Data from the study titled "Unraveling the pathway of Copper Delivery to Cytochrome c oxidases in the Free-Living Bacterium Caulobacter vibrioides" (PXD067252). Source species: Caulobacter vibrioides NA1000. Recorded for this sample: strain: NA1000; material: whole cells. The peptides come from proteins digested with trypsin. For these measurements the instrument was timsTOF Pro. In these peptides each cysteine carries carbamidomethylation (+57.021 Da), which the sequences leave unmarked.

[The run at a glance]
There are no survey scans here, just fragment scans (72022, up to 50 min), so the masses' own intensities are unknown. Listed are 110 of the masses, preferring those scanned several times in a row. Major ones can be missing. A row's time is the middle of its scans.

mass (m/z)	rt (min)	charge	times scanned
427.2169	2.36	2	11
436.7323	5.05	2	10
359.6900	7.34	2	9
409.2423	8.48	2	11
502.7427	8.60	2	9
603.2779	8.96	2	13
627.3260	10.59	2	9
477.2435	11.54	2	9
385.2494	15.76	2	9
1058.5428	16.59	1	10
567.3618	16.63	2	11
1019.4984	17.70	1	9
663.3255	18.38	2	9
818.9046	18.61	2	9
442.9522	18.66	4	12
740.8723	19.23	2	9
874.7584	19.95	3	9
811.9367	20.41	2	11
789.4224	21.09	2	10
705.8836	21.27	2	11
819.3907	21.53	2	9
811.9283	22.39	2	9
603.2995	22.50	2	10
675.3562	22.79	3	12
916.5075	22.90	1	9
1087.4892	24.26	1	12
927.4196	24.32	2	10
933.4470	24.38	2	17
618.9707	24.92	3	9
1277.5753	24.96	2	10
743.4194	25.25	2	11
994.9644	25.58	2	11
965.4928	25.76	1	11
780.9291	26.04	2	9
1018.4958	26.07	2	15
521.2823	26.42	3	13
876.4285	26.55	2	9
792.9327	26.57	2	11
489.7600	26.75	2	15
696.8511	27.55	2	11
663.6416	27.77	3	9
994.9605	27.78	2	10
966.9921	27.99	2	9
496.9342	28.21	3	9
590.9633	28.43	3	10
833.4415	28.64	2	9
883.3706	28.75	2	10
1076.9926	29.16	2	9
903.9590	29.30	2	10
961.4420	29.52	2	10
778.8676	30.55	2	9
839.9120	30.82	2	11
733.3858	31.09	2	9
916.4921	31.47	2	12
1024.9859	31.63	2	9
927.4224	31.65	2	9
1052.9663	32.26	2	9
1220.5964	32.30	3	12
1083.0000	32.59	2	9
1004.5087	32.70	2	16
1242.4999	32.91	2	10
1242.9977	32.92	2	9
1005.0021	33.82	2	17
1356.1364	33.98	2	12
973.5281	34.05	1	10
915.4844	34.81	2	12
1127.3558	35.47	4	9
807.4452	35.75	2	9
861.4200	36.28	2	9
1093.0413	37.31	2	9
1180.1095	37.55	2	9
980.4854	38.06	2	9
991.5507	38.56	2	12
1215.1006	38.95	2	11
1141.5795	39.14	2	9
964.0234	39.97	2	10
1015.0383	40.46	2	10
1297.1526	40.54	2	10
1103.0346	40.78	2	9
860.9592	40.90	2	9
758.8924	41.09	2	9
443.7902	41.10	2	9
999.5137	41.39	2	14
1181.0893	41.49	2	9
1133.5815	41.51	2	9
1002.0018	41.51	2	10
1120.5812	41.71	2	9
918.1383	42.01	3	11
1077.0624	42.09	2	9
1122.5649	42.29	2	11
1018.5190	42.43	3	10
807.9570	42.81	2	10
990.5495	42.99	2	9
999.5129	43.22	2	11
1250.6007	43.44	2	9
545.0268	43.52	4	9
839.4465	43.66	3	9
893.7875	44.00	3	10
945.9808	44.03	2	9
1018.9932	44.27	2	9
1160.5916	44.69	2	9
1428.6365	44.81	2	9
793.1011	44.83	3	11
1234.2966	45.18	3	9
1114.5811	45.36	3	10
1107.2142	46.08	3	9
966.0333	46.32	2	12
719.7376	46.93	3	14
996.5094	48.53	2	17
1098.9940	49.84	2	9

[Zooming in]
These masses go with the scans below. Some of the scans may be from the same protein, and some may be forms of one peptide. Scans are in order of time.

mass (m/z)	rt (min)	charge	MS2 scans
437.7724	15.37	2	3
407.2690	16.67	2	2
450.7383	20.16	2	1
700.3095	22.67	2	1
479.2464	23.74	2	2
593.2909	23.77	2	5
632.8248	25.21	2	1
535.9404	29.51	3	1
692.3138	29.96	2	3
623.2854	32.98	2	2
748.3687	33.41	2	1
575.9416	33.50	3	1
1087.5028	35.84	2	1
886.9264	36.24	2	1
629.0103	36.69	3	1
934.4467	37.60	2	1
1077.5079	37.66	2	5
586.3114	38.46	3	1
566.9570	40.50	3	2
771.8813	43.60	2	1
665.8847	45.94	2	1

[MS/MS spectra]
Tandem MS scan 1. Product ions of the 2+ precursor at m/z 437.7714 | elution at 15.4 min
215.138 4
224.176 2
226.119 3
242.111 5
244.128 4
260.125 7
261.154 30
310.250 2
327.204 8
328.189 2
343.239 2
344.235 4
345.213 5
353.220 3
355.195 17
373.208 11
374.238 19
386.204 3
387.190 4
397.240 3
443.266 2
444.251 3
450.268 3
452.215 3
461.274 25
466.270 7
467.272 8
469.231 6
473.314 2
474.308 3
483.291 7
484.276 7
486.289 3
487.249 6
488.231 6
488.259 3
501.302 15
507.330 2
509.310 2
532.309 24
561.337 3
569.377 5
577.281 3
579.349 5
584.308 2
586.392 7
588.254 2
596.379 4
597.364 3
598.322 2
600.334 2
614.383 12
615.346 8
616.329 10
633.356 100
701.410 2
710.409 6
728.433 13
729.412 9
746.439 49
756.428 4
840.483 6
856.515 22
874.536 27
Fragment matches: y2 at 261.154 | y3 at 374.238 | y4 at 461.274 | y5 at 532.309 | y6 at 633.356 | y7 at 746.439 | b3 at 343.239 | b5 at 501.302 | b6 at 614.383 | b7 at 728.433 | y2-NH3 at 244.128 | y4-H2O at 443.266 | y4-NH3 at 444.251 | y6-H2O at 615.346 | y6-NH3 at 616.329 | y7-NH3 at 729.412 | b2-H2O at 224.176 | b4-NH3 at 397.240 | b5-H2O at 483.291 | b5-NH3 at 484.276 | b6-H2O at 596.379 | b6-NH3 at 597.364 | b7-H2O at 710.409 | a6 at 586.392 | precursor at 874.536 | LT internal at 215.138 | TAS internal at 260.125 | LTAS internal at 373.208 | ASIN internal at 386.204
Proposed peptides:
  KLTASINK - 99%
Protein: Protein RecA (recA, B8H3I7)

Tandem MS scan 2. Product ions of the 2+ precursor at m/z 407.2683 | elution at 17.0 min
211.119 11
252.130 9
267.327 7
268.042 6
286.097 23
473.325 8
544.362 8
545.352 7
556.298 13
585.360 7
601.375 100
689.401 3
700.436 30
Fragment matches: y4 at 473.325 | y5 at 544.362 | y6 at 601.375 | y7 at 700.436
Proposed peptides:
  LVGAGLKR - 90%
Protein: TetR-family transcriptional regulator (CCNA_00967, A0A0H3C628)

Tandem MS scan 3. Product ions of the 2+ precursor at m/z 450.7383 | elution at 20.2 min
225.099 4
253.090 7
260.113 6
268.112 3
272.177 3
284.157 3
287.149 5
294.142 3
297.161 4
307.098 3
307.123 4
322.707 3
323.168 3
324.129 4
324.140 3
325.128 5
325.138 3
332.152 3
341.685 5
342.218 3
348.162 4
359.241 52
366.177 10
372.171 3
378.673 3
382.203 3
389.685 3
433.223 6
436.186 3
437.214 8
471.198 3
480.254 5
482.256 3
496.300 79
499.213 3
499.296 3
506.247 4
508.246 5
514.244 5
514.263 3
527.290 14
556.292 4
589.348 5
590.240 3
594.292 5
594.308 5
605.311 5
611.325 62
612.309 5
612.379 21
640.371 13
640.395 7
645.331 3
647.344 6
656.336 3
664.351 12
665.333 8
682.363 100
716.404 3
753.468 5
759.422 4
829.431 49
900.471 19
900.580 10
Fragment matches: y3 at 359.241 | y4 at 496.300 | y5 at 611.325 | y6 at 682.363 | y6²⁺ at 341.685 | y7 at 829.431 | y5-H2O²⁺ at 297.161 | y6-H2O at 664.351 | y6-NH3 at 665.333 | precursor at 900.471 | ADH internal at 324.129 | DHL internal at 366.177 | ADHL internal at 437.214 | FADH internal at 471.198
Proposed peptides:
  AFADHLAR - 99%
Protein: Ribosomal RNA large subunit methyltransferase H (rlmH, Q9A2X3)

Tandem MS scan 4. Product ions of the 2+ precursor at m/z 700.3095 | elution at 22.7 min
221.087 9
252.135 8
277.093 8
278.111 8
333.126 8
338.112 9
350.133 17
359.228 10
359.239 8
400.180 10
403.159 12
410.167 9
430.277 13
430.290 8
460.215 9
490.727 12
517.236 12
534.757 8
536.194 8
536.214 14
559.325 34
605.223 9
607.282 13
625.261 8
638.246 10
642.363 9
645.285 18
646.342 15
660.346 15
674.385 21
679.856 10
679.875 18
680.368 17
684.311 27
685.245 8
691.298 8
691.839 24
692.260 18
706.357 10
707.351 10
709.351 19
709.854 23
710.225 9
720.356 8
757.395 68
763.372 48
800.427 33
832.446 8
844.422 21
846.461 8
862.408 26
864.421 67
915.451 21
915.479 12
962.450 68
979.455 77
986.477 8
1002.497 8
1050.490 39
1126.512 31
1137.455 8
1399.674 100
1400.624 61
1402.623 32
Fragment matches: y3 at 359.239 | y4 at 430.277 | y5 at 559.325 | y6 at 706.357 | y7 at 763.372 | y8 at 864.421 | y9 at 979.455 | y10 at 1050.490 | y11²⁺ at 607.282 | b3 at 350.133 | b5 at 536.194 | y8-CH4SO at 800.427 | y9-CH4SO at 915.451 | y10-NH3²⁺ at 517.236 | b4-H2O at 403.159 | precursor-H2O²⁺ at 691.298
Proposed peptides:
  EGYADTGM(ox)EAIAR - 99%
Protein: TetR-family transcriptional regulator (CCNA_00967, A0A0H3C628)

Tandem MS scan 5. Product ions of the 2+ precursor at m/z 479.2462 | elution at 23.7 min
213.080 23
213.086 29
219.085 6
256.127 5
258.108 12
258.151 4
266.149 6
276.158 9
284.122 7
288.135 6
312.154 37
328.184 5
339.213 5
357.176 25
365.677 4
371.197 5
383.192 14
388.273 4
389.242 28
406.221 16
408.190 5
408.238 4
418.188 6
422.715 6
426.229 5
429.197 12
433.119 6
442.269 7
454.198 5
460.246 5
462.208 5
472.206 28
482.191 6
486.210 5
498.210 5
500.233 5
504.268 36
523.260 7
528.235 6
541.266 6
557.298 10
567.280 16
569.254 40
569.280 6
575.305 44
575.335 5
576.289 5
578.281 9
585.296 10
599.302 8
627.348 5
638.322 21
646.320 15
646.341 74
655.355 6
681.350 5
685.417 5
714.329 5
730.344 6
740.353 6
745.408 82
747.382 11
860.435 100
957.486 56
Fragment matches: y2 at 276.158 | y3 at 389.242 | y4 at 504.268 | y5 at 575.305 | y6 at 646.341 | y7 at 745.408 | y8 at 860.435 | b2 at 213.086 | b3 at 312.154 | b4 at 383.192 | b6 at 569.254 | y5-H2O at 557.298 | precursor at 957.486 | AAD internal at 258.108 | DVAA internal at 357.176 | ADIE internal at 429.197
Proposed peptides:
  PDVAADIEK - 99%
Protein: Protein RecA (recA, B8H3I7)

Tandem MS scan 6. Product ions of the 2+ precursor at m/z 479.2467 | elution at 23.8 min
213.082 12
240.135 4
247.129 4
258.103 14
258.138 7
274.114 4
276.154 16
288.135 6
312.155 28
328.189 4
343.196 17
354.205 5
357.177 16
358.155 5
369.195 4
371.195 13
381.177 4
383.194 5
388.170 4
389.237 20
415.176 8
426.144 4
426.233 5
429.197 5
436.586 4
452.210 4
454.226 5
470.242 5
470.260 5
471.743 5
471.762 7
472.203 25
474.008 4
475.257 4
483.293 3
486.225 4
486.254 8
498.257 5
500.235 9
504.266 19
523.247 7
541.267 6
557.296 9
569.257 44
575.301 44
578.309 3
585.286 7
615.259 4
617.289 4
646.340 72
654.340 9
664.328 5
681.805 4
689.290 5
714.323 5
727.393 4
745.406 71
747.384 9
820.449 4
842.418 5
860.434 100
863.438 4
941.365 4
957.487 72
Same precursor as scan 5 and at about the same time. Shared peaks include that scan's b6, y2, y3, y4, y5, y6, y7 and y8.
Fragment matches: y2 at 276.154 | y3 at 389.237 | y4 at 504.266 | y5 at 575.301 | y6 at 646.340 | y7 at 745.406 | y8 at 860.434 | b3 at 312.155 | b4 at 383.194 | b5 at 454.226 | b6 at 569.257 | y4-H2O at 486.254 | y5-H2O at 557.296 | y7-H2O at 727.393 | y8-H2O at 842.418 | b7-H2O at 664.328 | a5 at 426.233 | precursor-H2O²⁺ at 470.242 | precursor at 957.487 | DVAA internal at 357.177 | ADIE internal at 429.197
Proposed peptides:
  PDVAADIEK - 99%
Protein: Protein RecA (recA, B8H3I7)

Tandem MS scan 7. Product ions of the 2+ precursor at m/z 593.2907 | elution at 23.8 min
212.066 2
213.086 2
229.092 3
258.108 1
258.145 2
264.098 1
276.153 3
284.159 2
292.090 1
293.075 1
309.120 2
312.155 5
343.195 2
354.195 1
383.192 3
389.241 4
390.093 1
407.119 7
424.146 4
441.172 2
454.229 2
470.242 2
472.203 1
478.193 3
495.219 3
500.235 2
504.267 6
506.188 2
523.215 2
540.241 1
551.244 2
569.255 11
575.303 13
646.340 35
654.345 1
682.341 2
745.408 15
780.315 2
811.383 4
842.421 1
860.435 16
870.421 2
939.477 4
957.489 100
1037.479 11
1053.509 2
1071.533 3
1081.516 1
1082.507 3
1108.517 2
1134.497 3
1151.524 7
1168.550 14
Against scan 6, this peptide measures about 228.09 Da heavier. Recurring here: that scan's y2, y3, y4, y5, y6, y7 and y8. Moved by the same mass: scan 6's b3 to 540.241 (b5 here).
Fragment matches: y2 at 276.153 | y3 at 389.241 | y4 at 504.267 | y5 at 575.303 | y6 at 646.340 | y7 at 745.408 | y8 at 860.435 | y9 at 957.489 | y10 at 1071.533 | b2 at 229.092 | b4 at 441.172 | b5 at 540.241 | y2-H2O at 258.145 | y8-H2O at 842.421 | y9-H2O at 939.477 | y9-H2O²⁺ at 470.242 | b2-NH3 at 212.066 | b3-NH3 at 309.120 | b4-NH3 at 424.146 | b5-NH3 at 523.215 | b8-NH3 at 780.315 | PD internal at 213.086 | AAD internal at 258.108 | PDV internal at 312.155 | PDVA internal at 383.192 | PDVAA internal at 454.229 | PDVAAD internal at 569.255
Proposed peptides:
  NNPDVAADIEK - 99%
Protein: Protein RecA (recA, B8H3I7)

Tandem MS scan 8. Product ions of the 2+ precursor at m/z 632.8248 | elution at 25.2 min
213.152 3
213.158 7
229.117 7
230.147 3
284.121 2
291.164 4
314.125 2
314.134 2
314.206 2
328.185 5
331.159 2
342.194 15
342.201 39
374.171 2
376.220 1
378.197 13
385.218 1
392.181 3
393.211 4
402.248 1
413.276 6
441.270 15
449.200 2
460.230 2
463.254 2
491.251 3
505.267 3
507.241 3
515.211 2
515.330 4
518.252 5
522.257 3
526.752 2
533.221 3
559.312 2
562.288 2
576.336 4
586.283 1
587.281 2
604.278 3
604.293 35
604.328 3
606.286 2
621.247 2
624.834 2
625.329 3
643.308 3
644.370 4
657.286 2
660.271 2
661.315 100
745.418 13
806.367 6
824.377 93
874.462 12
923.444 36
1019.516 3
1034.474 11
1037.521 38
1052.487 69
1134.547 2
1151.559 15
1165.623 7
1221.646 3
Fragment matches: y3 at 291.164 | y4 at 378.197 | y5 at 507.241 | y6 at 604.293 | y7 at 661.315 | y7²⁺ at 331.159 | y8 at 824.377 | y9 at 923.444 | y10 at 1052.487 | y10²⁺ at 526.752 | y11 at 1151.559 | b2 at 213.158 | b3 at 342.201 | b4 at 441.270 | b5 at 604.328 | y6-H2O at 586.283 | y7-H2O at 643.308 | y8-H2O at 806.367 | y10-H2O at 1034.474 | a3 at 314.206 | a4 at 413.276 | a5 at 576.336 | VE internal at 229.117 | GPE internal at 284.121 | PES internal at 314.134 | VEV internal at 328.185 | EVY-H2O internal at 374.171 | EVY internal at 392.181 | EVYG internal at 449.200 | VEVY internal at 491.251
Proposed peptides:
  IVEVYGPESSGK - 99%
Protein: Protein RecA (recA, B8H3I7)

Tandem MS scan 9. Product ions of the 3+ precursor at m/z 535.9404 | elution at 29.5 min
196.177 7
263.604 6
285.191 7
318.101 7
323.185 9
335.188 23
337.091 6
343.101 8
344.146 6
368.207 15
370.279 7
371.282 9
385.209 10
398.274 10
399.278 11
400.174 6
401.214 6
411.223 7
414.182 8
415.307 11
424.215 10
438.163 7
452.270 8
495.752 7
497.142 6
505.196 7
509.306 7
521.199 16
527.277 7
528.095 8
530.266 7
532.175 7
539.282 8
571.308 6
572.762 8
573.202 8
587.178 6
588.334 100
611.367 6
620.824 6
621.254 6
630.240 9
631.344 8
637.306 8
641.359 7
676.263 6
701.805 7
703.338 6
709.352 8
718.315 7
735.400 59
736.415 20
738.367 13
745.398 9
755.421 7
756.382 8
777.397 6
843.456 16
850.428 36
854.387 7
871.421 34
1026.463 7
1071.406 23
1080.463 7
Fragment matches: y3 at 335.188 | y6 at 588.334 | y7 at 735.400 | y7²⁺ at 368.207 | y8 at 850.428 | y10 at 1080.463 | b4 at 398.274 | b6 at 641.359 | b7 at 756.382 | b8 at 871.421 | y6-NH3 at 571.308 | b5-NH3 at 509.306 | b7-H2O at 738.367 | b8-NH3 at 854.387 | a4 at 370.279 | precursor-NH3³⁺ at 530.266 | T(-h2o)IST internal at 385.209 | FGT(-h2o)I internal at 401.214
Proposed peptides:
  KLGVQDDDFGT(-h2o)ISTK - 80%
Protein: Phosphate transport system permease protein PstA (pstA, A0A0H3C480), if the peptide is right

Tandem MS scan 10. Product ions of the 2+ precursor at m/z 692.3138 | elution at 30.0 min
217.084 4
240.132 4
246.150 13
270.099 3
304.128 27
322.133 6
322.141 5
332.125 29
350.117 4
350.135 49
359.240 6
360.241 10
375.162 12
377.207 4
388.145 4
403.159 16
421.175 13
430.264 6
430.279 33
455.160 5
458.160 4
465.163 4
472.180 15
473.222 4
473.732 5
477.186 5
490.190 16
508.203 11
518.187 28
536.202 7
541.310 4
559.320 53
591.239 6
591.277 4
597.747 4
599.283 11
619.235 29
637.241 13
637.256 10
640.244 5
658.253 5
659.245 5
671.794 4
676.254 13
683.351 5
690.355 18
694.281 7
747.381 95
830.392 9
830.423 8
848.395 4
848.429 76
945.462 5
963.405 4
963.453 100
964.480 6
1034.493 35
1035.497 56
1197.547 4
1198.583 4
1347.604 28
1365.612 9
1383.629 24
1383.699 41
Relative to scan 4, this peptide measures about 15.99 Da lighter. Shared peaks include scan 4's b3, b5, y3, y4 and y5. Moved by the same mass: scan 4's y6 to 690.355, y7 to 747.381, y8 to 848.429, y9 to 963.453, y10 to 1034.493.
Fragment matches: y3 at 359.240 | y4 at 430.279 | y5 at 559.320 | y6 at 690.355 | y7 at 747.381 | y8 at 848.429 | y9 at 963.453 | y10 at 1034.493 | y11 at 1197.547 | y11²⁺ at 599.283 | b3 at 350.135 | b4 at 421.175 | b5 at 536.202 | b6 at 637.241 | b7 at 694.281 | y5-H2O at 541.310 | y8-H2O at 830.423 | y9-H2O at 945.462 | y9-H2O²⁺ at 473.222 | b3-H2O at 332.125 | b4-H2O at 403.159 | b5-H2O at 518.187 | b6-H2O at 619.235 | b7-H2O at 676.254 | a3 at 322.141 | a5 at 508.203 | precursor at 1383.629 | DT internal at 217.084
Proposed peptides:
  EGYADTGMEAIAR - 99%
Protein: TetR-family transcriptional regulator (CCNA_00967, A0A0H3C628)

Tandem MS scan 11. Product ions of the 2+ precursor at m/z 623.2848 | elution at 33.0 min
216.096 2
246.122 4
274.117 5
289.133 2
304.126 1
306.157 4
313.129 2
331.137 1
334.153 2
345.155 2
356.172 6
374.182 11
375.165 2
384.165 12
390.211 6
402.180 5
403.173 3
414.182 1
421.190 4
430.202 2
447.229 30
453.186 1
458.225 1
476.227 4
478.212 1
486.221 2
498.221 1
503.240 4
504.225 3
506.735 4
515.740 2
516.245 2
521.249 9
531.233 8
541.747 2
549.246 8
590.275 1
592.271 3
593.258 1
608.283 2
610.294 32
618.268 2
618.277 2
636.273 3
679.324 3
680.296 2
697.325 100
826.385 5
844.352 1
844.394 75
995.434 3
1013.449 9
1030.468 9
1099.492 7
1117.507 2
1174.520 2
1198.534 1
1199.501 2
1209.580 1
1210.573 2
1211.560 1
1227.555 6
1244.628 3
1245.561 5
Fragment matches: y3 at 390.211 | y4 at 447.229 | y5 at 610.294 | y6 at 697.325 | y7 at 844.394 | y8 at 1030.468 | y8²⁺ at 515.740 | y9 at 1117.507 | y10 at 1174.520 | b3 at 216.096 | b4 at 402.180 | b5 at 549.246 | b6 at 636.273 | y4-NH3 at 430.202 | y5-NH3 at 593.258 | y6-H2O at 679.324 | y6-NH3 at 680.296 | y7-H2O at 826.385 | y7-NH3²⁺ at 414.182 | y8-NH3 at 1013.449 | y8-H2O²⁺ at 506.735 | y9-H2O at 1099.492 | b4-H2O at 384.165 | b5-H2O at 531.233 | b6-H2O at 618.268 | a4 at 374.182 | a5 at 521.249 | a6 at 608.283 | precursor at 1245.561 | SW-CO internal at 246.122 | SW internal at 274.117 | WF-CO internal at 306.157 | GSW-H2O internal at 313.129 | GSW internal at 331.137 | WF internal at 334.153 | SWF-H2O internal at 403.173 | SWF internal at 421.190 | GSWF internal at 478.212 | y8²⁺ 13C at 516.245
Proposed peptides:
  AGSWFSYGSQR - 99%
Protein: Protein RecA (recA, B8H3I7)

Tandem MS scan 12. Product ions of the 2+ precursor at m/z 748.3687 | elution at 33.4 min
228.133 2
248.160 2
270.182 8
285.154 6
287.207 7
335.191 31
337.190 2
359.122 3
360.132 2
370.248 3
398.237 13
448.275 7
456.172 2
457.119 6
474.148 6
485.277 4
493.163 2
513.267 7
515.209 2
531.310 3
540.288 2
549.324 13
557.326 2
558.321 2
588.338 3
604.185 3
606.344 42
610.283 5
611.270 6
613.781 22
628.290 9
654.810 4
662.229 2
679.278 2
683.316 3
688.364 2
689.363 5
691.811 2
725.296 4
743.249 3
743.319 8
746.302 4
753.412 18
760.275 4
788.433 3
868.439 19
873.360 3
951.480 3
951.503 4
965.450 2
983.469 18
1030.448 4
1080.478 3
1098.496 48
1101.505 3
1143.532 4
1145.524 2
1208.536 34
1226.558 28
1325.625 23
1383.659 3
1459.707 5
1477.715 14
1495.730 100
Fragment matches: y2 at 248.160 | y3 at 335.191 | y4 at 448.275 | y5 at 549.324 | y6 at 606.344 | y7 at 753.412 | y8 at 868.439 | y9 at 983.469 | y10 at 1098.496 | y11 at 1226.558 | y11²⁺ at 613.781 | y12 at 1325.625 | b3 at 270.182 | b4 at 398.237 | b5 at 513.267 | b6 at 628.290 | b7 at 743.319 | y5-H2O at 531.310 | y6-H2O at 588.338 | y9-H2O at 965.450 | y10-H2O at 1080.478 | y11-H2O at 1208.536 | y12-NH3²⁺ at 654.810 | y13-NH3²⁺ at 683.316 | b6-H2O at 610.283 | b6-NH3 at 611.270 | b8-NH3 at 873.360 | b10-H2O at 1030.448 | b11-H2O at 1143.532 | precursor at 1495.730 | VQ internal at 228.133 | GVQ internal at 285.154 | QDD internal at 359.122 | QDDD internal at 474.148
Proposed peptides:
  LGVQDDDFGTISTK - 98%
Protein: Phosphate transport system permease protein PstA (pstA, A0A0H3C480)

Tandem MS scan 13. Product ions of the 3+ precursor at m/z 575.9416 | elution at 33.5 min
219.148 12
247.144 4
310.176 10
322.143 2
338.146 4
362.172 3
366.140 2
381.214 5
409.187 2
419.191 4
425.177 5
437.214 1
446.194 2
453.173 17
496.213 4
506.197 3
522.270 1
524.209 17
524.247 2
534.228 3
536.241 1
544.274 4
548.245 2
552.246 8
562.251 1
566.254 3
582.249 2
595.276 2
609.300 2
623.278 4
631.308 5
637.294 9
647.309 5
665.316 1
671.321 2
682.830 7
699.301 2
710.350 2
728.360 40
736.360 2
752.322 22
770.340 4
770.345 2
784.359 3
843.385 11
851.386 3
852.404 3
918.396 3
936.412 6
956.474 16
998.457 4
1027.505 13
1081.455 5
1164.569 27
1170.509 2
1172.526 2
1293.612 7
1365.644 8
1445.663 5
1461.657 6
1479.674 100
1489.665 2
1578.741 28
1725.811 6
Fragment matches: y2 at 310.176 | y3 at 381.214 | y4 at 544.274 | y5 at 631.308 | y6 at 728.360 | y7 at 843.385 | y8 at 956.474 | y9 at 1027.505 | y10 at 1164.569 | y11 at 1293.612 | y11²⁺ at 647.309 | y12²⁺ at 682.830 | y13 at 1479.674 | y14 at 1578.741 | b2 at 247.144 | b3 at 362.172 | b5 at 562.251 | b7 at 770.345 | b9 at 998.457 | y6-H2O at 710.350 | y13-H2O at 1461.657 | a2 at 219.148 | precursor at 1725.811 | AEH internal at 338.146 | PSYA internal at 419.191 | HALD internal at 437.214 | DAEH internal at 453.173
Proposed peptides:
  FVDAEHALDPSYAYK - 99%
Protein: Protein RecA (recA, B8H3I7)

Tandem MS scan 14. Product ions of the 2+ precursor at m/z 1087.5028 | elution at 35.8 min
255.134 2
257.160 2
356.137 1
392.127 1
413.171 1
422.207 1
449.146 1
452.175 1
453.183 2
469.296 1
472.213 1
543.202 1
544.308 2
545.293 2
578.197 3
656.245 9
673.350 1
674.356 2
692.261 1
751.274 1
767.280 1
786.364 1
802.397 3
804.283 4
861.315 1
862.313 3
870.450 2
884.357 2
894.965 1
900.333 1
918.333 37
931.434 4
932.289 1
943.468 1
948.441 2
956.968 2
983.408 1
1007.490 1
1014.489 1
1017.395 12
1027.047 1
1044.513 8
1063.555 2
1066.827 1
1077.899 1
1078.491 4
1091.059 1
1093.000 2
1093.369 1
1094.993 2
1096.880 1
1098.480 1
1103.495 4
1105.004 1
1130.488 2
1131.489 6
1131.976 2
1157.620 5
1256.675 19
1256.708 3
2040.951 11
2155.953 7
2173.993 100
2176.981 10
Fragment matches: y3 at 392.127 | y4 at 449.146 | y5 at 578.197 | y7 at 804.283 | y8 at 861.315 | y9 at 918.333 | y10 at 1017.395 | y11 at 1130.488 | b5 at 544.308 | b6 at 673.350 | b7 at 802.397 | b8 at 931.434 | b9 at 1044.513 | b10 at 1157.620 | b11 at 1256.675 | b19 at 2040.951 | y9-H2O at 900.333 | precursor-H2O²⁺ at 1078.491 | precursor at 2173.993
Proposed peptides:
  SSQKIEEELLVGGPEEGEED - 99%
Protein: Protein RecA (recA, B8H3I7)

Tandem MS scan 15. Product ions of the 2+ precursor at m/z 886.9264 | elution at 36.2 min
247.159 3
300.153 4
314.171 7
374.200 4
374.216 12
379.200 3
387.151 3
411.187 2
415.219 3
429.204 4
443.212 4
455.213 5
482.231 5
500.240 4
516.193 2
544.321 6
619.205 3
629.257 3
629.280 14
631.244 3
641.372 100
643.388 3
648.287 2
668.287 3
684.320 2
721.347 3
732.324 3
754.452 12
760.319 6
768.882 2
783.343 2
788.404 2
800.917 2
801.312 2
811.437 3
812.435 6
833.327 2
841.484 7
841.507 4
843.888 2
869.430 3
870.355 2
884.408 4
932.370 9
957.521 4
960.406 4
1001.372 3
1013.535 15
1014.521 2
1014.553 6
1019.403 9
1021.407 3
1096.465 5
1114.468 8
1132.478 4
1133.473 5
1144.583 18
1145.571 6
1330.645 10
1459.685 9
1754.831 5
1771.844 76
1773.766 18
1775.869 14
Fragment matches: y3 at 374.216 | y5 at 544.321 | y6 at 641.372 | y7 at 754.452 | y8 at 841.484 | y10 at 1013.535 | y11 at 1144.583 | y13 at 1330.645 | y14 at 1459.685 | b3 at 314.171 | b4 at 443.212 | b5 at 500.240 | b6 at 629.280 | b7 at 760.319 | b9 at 932.370 | b10 at 1019.403 | b11 at 1132.478 | y14-H2O²⁺ at 721.347 | b5-H2O at 482.231 | b11-H2O at 1114.468 | a4 at 415.219 | a7 at 732.324 | IEG internal at 300.153 | b11 13C at 1133.473
Proposed peptides:
  AEIEGEMGDSLPGLQAR - 99%
Protein: Protein RecA (recA, B8H3I7)

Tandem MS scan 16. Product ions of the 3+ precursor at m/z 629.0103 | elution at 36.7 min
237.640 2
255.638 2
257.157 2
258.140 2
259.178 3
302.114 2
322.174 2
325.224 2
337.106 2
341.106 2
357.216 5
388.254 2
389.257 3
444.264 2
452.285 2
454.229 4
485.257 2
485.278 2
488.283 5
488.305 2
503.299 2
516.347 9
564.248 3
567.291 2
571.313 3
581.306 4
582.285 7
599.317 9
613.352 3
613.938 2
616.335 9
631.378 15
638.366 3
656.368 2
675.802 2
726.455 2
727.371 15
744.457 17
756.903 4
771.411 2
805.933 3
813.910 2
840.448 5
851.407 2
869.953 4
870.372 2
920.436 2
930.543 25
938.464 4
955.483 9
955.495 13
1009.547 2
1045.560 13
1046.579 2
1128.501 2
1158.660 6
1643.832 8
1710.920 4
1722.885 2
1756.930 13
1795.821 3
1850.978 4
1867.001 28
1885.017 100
Fragment matches: y3 at 388.254 | y4 at 516.347 | y5 at 631.378 | y6 at 744.457 | y7 at 930.543 | y8 at 1045.560 | y9 at 1158.660 | y13 at 1643.832 | y14 at 1756.930 | b3 at 357.216 | b5 at 599.317 | b6 at 727.371 | b7 at 840.448 | b8 at 955.483 | b13²⁺ at 805.933 | b14²⁺ at 869.953 | y2-NH3 at 258.140 | y6-H2O at 726.455 | y9-NH3²⁺ at 571.313 | y13-NH3²⁺ at 813.910 | b4-NH3 at 454.229 | b5-H2O at 581.306 | b5-NH3 at 582.285 | b8-NH3 at 938.464 | precursor at 1885.017 | DW internal at 302.114
Proposed peptides:
  KLDNQQLDWLDKLQK - 99%
Protein: Phosphate transport system permease protein PstA (pstA, A0A0H3C480)

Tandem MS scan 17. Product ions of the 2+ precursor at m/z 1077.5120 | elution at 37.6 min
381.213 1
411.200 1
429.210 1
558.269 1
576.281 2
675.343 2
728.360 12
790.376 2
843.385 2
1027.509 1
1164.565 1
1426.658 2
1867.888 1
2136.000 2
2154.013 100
Against scan 13, this peptide measures about 428.21 Da heavier. The peaks in common include that scan's y3, y6, y7, y9 and y10. Moved by the same mass: scan 13's b2 to 675.343 (b8 here), b3 to 790.376 (b9 here), b9 to 1426.658 (b15 here).
Fragment matches: y3 at 381.213 | y6 at 728.360 | y7 at 843.385 | y9 at 1027.509 | y10 at 1164.565 | y17 at 1867.888 | b6 at 429.210 | b7 at 576.281 | b8 at 675.343 | b9 at 790.376 | b15 at 1426.658 | b6-H2O at 411.200 | b7-H2O at 558.269 | precursor at 2154.013
Proposed peptides:
  AGGTAAFVDAEHALDPSYAYK - 99%
Protein: Protein RecA (recA, B8H3I7)

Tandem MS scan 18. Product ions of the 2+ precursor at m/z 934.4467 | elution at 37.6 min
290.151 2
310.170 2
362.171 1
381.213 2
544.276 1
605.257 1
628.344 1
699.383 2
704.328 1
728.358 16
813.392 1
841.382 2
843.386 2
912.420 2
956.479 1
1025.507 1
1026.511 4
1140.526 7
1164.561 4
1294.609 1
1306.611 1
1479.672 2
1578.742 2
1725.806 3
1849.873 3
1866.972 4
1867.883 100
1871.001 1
Compared with scan 13, the neutral mass is about 142.08 Da heavier. Shared peaks include scan 13's y3, y4, y6, y7, y8, y10, y13 and y14. Shifted by that mass: that scan's b5 to 704.328 (b7 here), b7 to 912.420 (b9 here), b9 to 1140.526 (b11 here).
Fragment matches: y2 at 310.170 | y3 at 381.213 | y4 at 544.276 | y6 at 728.358 | y7 at 843.386 | y8 at 956.479 | y10 at 1164.561 | y13 at 1479.672 | y14 at 1578.742 | y15 at 1725.806 | b3 at 290.151 | b7 at 704.328 | b8 at 841.382 | b9 at 912.420 | b10 at 1025.507 | b11 at 1140.526 | b13-H2O at 1306.611 | a8 at 813.392 | precursor at 1867.883 | FVD internal at 362.171
Proposed peptides:
  AAFVDAEHALDPSYAYK - 99%
Protein: Protein RecA (recA, B8H3I7)

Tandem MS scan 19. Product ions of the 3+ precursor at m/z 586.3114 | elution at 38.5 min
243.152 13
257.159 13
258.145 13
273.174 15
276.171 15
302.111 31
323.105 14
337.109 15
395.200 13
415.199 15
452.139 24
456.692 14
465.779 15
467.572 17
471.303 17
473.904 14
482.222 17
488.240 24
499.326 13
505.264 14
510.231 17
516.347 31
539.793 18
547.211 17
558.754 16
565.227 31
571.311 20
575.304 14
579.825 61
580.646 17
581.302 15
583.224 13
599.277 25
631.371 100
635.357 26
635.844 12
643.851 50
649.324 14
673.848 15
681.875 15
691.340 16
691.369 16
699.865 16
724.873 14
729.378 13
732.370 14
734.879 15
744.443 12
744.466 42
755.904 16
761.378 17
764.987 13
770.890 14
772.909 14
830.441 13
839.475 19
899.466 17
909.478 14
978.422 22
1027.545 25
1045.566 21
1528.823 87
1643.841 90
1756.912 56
Against scan 16, this peptide measures about 128.10 Da lighter. The peaks in common include that scan's y4, y5, y6, y8 and y13. Shifted by that mass: that scan's b6 to 599.277 (b5 here).
Fragment matches: y4 at 516.347 | y5 at 631.371 | y6 at 744.466 | y7²⁺ at 465.779 | y8 at 1045.566 | y9²⁺ at 579.825 | y10²⁺ at 643.851 | y12 at 1528.823 | y13 at 1643.841 | b5 at 599.277 | y2-H2O at 257.159 | y2-NH3 at 258.145 | y4-NH3 at 499.326 | y8-H2O at 1027.545 | y9-NH3²⁺ at 571.311 | y10-NH3²⁺ at 635.357 | y12-H2O²⁺ at 755.904 | precursor-NH3³⁺ at 580.646 | precursor at 1756.912 | DW internal at 302.111 | LDW internal at 415.199
Proposed peptides:
  LDNQQLDWLDKLQK - 99%
Protein: Phosphate transport system permease protein PstA (pstA, A0A0H3C480)

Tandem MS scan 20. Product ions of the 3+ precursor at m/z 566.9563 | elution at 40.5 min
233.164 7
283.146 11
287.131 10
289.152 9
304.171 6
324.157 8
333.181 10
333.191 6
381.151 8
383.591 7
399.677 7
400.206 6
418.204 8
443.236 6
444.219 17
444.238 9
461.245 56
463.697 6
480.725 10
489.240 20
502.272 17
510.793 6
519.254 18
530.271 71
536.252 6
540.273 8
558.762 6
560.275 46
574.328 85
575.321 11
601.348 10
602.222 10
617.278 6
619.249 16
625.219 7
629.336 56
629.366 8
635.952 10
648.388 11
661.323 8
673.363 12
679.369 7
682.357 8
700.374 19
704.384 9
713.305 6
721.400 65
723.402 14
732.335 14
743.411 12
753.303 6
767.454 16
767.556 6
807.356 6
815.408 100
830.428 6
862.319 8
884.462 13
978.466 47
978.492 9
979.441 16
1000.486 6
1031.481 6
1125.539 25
Fragment matches: y3 at 333.191 | y4 at 461.245 | y5 at 574.328 | y6 at 721.400 | y7 at 884.462 | b2 at 304.171 | b4 at 530.271 | b5 at 629.336 | b6 at 700.374 | b7 at 815.408 | b8 at 978.466 | b9 at 1125.539 | y4-H2O at 443.236 | y4-NH3 at 444.219 | y6-NH3 at 704.384 | b6-H2O at 682.357 | b8-H2O²⁺ at 480.725 | a5 at 601.348
Proposed peptides:
  RFPEVADYFLQSAR - 99%
Protein: TetR-family transcriptional regulator (CCNA_00967, A0A0H3C628)

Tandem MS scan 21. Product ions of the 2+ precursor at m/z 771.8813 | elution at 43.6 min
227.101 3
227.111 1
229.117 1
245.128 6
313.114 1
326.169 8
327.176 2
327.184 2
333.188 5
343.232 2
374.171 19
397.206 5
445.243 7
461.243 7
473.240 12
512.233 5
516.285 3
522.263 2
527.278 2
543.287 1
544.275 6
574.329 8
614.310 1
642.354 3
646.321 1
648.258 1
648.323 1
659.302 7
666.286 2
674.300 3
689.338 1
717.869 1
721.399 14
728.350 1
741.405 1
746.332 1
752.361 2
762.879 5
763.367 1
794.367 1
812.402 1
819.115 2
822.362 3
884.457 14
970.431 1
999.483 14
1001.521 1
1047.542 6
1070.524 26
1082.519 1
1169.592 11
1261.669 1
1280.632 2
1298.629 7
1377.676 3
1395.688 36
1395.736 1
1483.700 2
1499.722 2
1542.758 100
Compared with scan 20, this peptide measures about 156.10 Da lighter. The peaks in common include that scan's y3, y4, y5, y6 and y7. Shifted by that mass: that scan's b4 to 374.171 (b3 here), b5 to 473.240 (b4 here), b6 to 544.275 (b5 here), b7 to 659.302 (b6 here), b8 to 822.362 (b7 here).
Fragment matches: y3 at 333.188 | y4 at 461.243 | y5 at 574.329 | y6 at 721.399 | y7 at 884.457 | y8 at 999.483 | y9 at 1070.524 | y10 at 1169.592 | y11 at 1298.629 | y12 at 1395.688 | b2 at 245.128 | b3 at 374.171 | b4 at 473.240 | b5 at 544.275 | b6 at 659.302 | b7 at 822.362 | b9 at 1082.519 | y11-H2O at 1280.632 | y12-H2O at 1377.676 | y12-H2O²⁺ at 689.338 | a4 at 445.243 | a7 at 794.367 | precursor-H2O²⁺ at 762.879 | precursor-NH3²⁺ at 763.367 | precursor at 1542.758 | PE internal at 227.101 | EV internal at 229.117 | PEV internal at 326.169 | PEVA internal at 397.206 | PEVAD internal at 512.233
Proposed peptides:
  FPEVADYFLQSAR - 99%
Protein: TetR-family transcriptional regulator (CCNA_00967, A0A0H3C628)

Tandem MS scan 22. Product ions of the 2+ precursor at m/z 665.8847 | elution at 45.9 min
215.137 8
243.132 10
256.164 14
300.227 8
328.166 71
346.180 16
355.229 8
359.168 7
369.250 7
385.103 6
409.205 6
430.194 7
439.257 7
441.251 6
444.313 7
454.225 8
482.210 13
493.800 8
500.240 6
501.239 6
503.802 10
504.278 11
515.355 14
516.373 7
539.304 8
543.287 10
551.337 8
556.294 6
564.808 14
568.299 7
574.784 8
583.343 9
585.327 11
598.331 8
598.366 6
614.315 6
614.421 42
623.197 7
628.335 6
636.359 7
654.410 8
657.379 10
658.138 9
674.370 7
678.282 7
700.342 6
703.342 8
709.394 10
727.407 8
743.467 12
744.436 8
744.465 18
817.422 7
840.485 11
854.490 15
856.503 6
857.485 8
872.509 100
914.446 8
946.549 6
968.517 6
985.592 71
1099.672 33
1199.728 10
Fragment matches: y5 at 515.355 | y6 at 614.421 | y7 at 743.467 | y8 at 872.509 | y9 at 985.592 | y11 at 1199.728 | b3 at 346.180 | b3-H2O at 328.166 | b4-H2O at 441.251 | precursor-NH3²⁺ at 657.379 | TL internal at 215.137 | IE internal at 243.132 | AAL internal at 256.164 | AALL internal at 369.250
Proposed peptides:
  MTLIEEVAALLK - 99%
Protein: Competence damage-inducible protein cinA (CCNA_02184, A0A0H3C9R4)

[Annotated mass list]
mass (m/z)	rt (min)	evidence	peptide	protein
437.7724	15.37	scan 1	KLTASINK	recA
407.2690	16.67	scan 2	LVGAGLKR	TetR-family transcriptional regulator (A0A0H3C628)
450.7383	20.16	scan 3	AFADHLAR	rlmH
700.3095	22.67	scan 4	EGYADTGM(ox)EAIAR	TetR-family transcriptional regulator (A0A0H3C628)
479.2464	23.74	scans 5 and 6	PDVAADIEK	recA
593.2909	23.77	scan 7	NNPDVAADIEK	recA
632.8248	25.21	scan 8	IVEVYGPESSGK	recA
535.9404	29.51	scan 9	KLGVQDDDFGT(-h2o)ISTK (uncertain)	pstA, if the peptide is right
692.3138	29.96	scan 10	EGYADTGMEAIAR	TetR-family transcriptional regulator (A0A0H3C628)
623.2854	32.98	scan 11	AGSWFSYGSQR	recA
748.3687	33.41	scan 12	LGVQDDDFGTISTK	pstA
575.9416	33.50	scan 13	FVDAEHALDPSYAYK	recA
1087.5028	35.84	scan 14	SSQKIEEELLVGGPEEGEED	recA
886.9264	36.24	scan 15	AEIEGEMGDSLPGLQAR	recA
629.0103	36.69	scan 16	KLDNQQLDWLDKLQK	pstA
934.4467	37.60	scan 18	AAFVDAEHALDPSYAYK	recA
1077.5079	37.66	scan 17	AGGTAAFVDAEHALDPSYAYK	recA
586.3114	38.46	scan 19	LDNQQLDWLDKLQK	pstA
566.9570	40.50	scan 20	RFPEVADYFLQSAR	TetR-family transcriptional regulator (A0A0H3C628)
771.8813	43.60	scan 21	FPEVADYFLQSAR	TetR-family transcriptional regulator (A0A0H3C628)
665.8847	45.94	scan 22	MTLIEEVAALLK	Competence damage-inducible protein cinA (A0A0H3C9R4)

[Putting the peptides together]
- Scans 1, 5, 6, 7, 8, 11, 13, 14, 15, 17 and 18: 10 peptides of Protein RecA (recA, B8H3I7). These scans cover residues 72-83, 97-117, 164-180, 188-195, 298-308, 322-332 and 337-356 of its 356 residues.
- Scans 2, 4, 10, 20 and 21: 4 peptides of TetR-family transcriptional regulator (CCNA_00967, A0A0H3C628). These scans cover residues 2-9, 28-40 and 118-131 of its 206 residues.
- Scans 12, 16 and 19: 3 peptides of Phosphate transport system permease protein PstA (pstA, A0A0H3C480). These scans cover residues 100-113 and 169-183 of its 431 residues. Scan 9 may belong here too.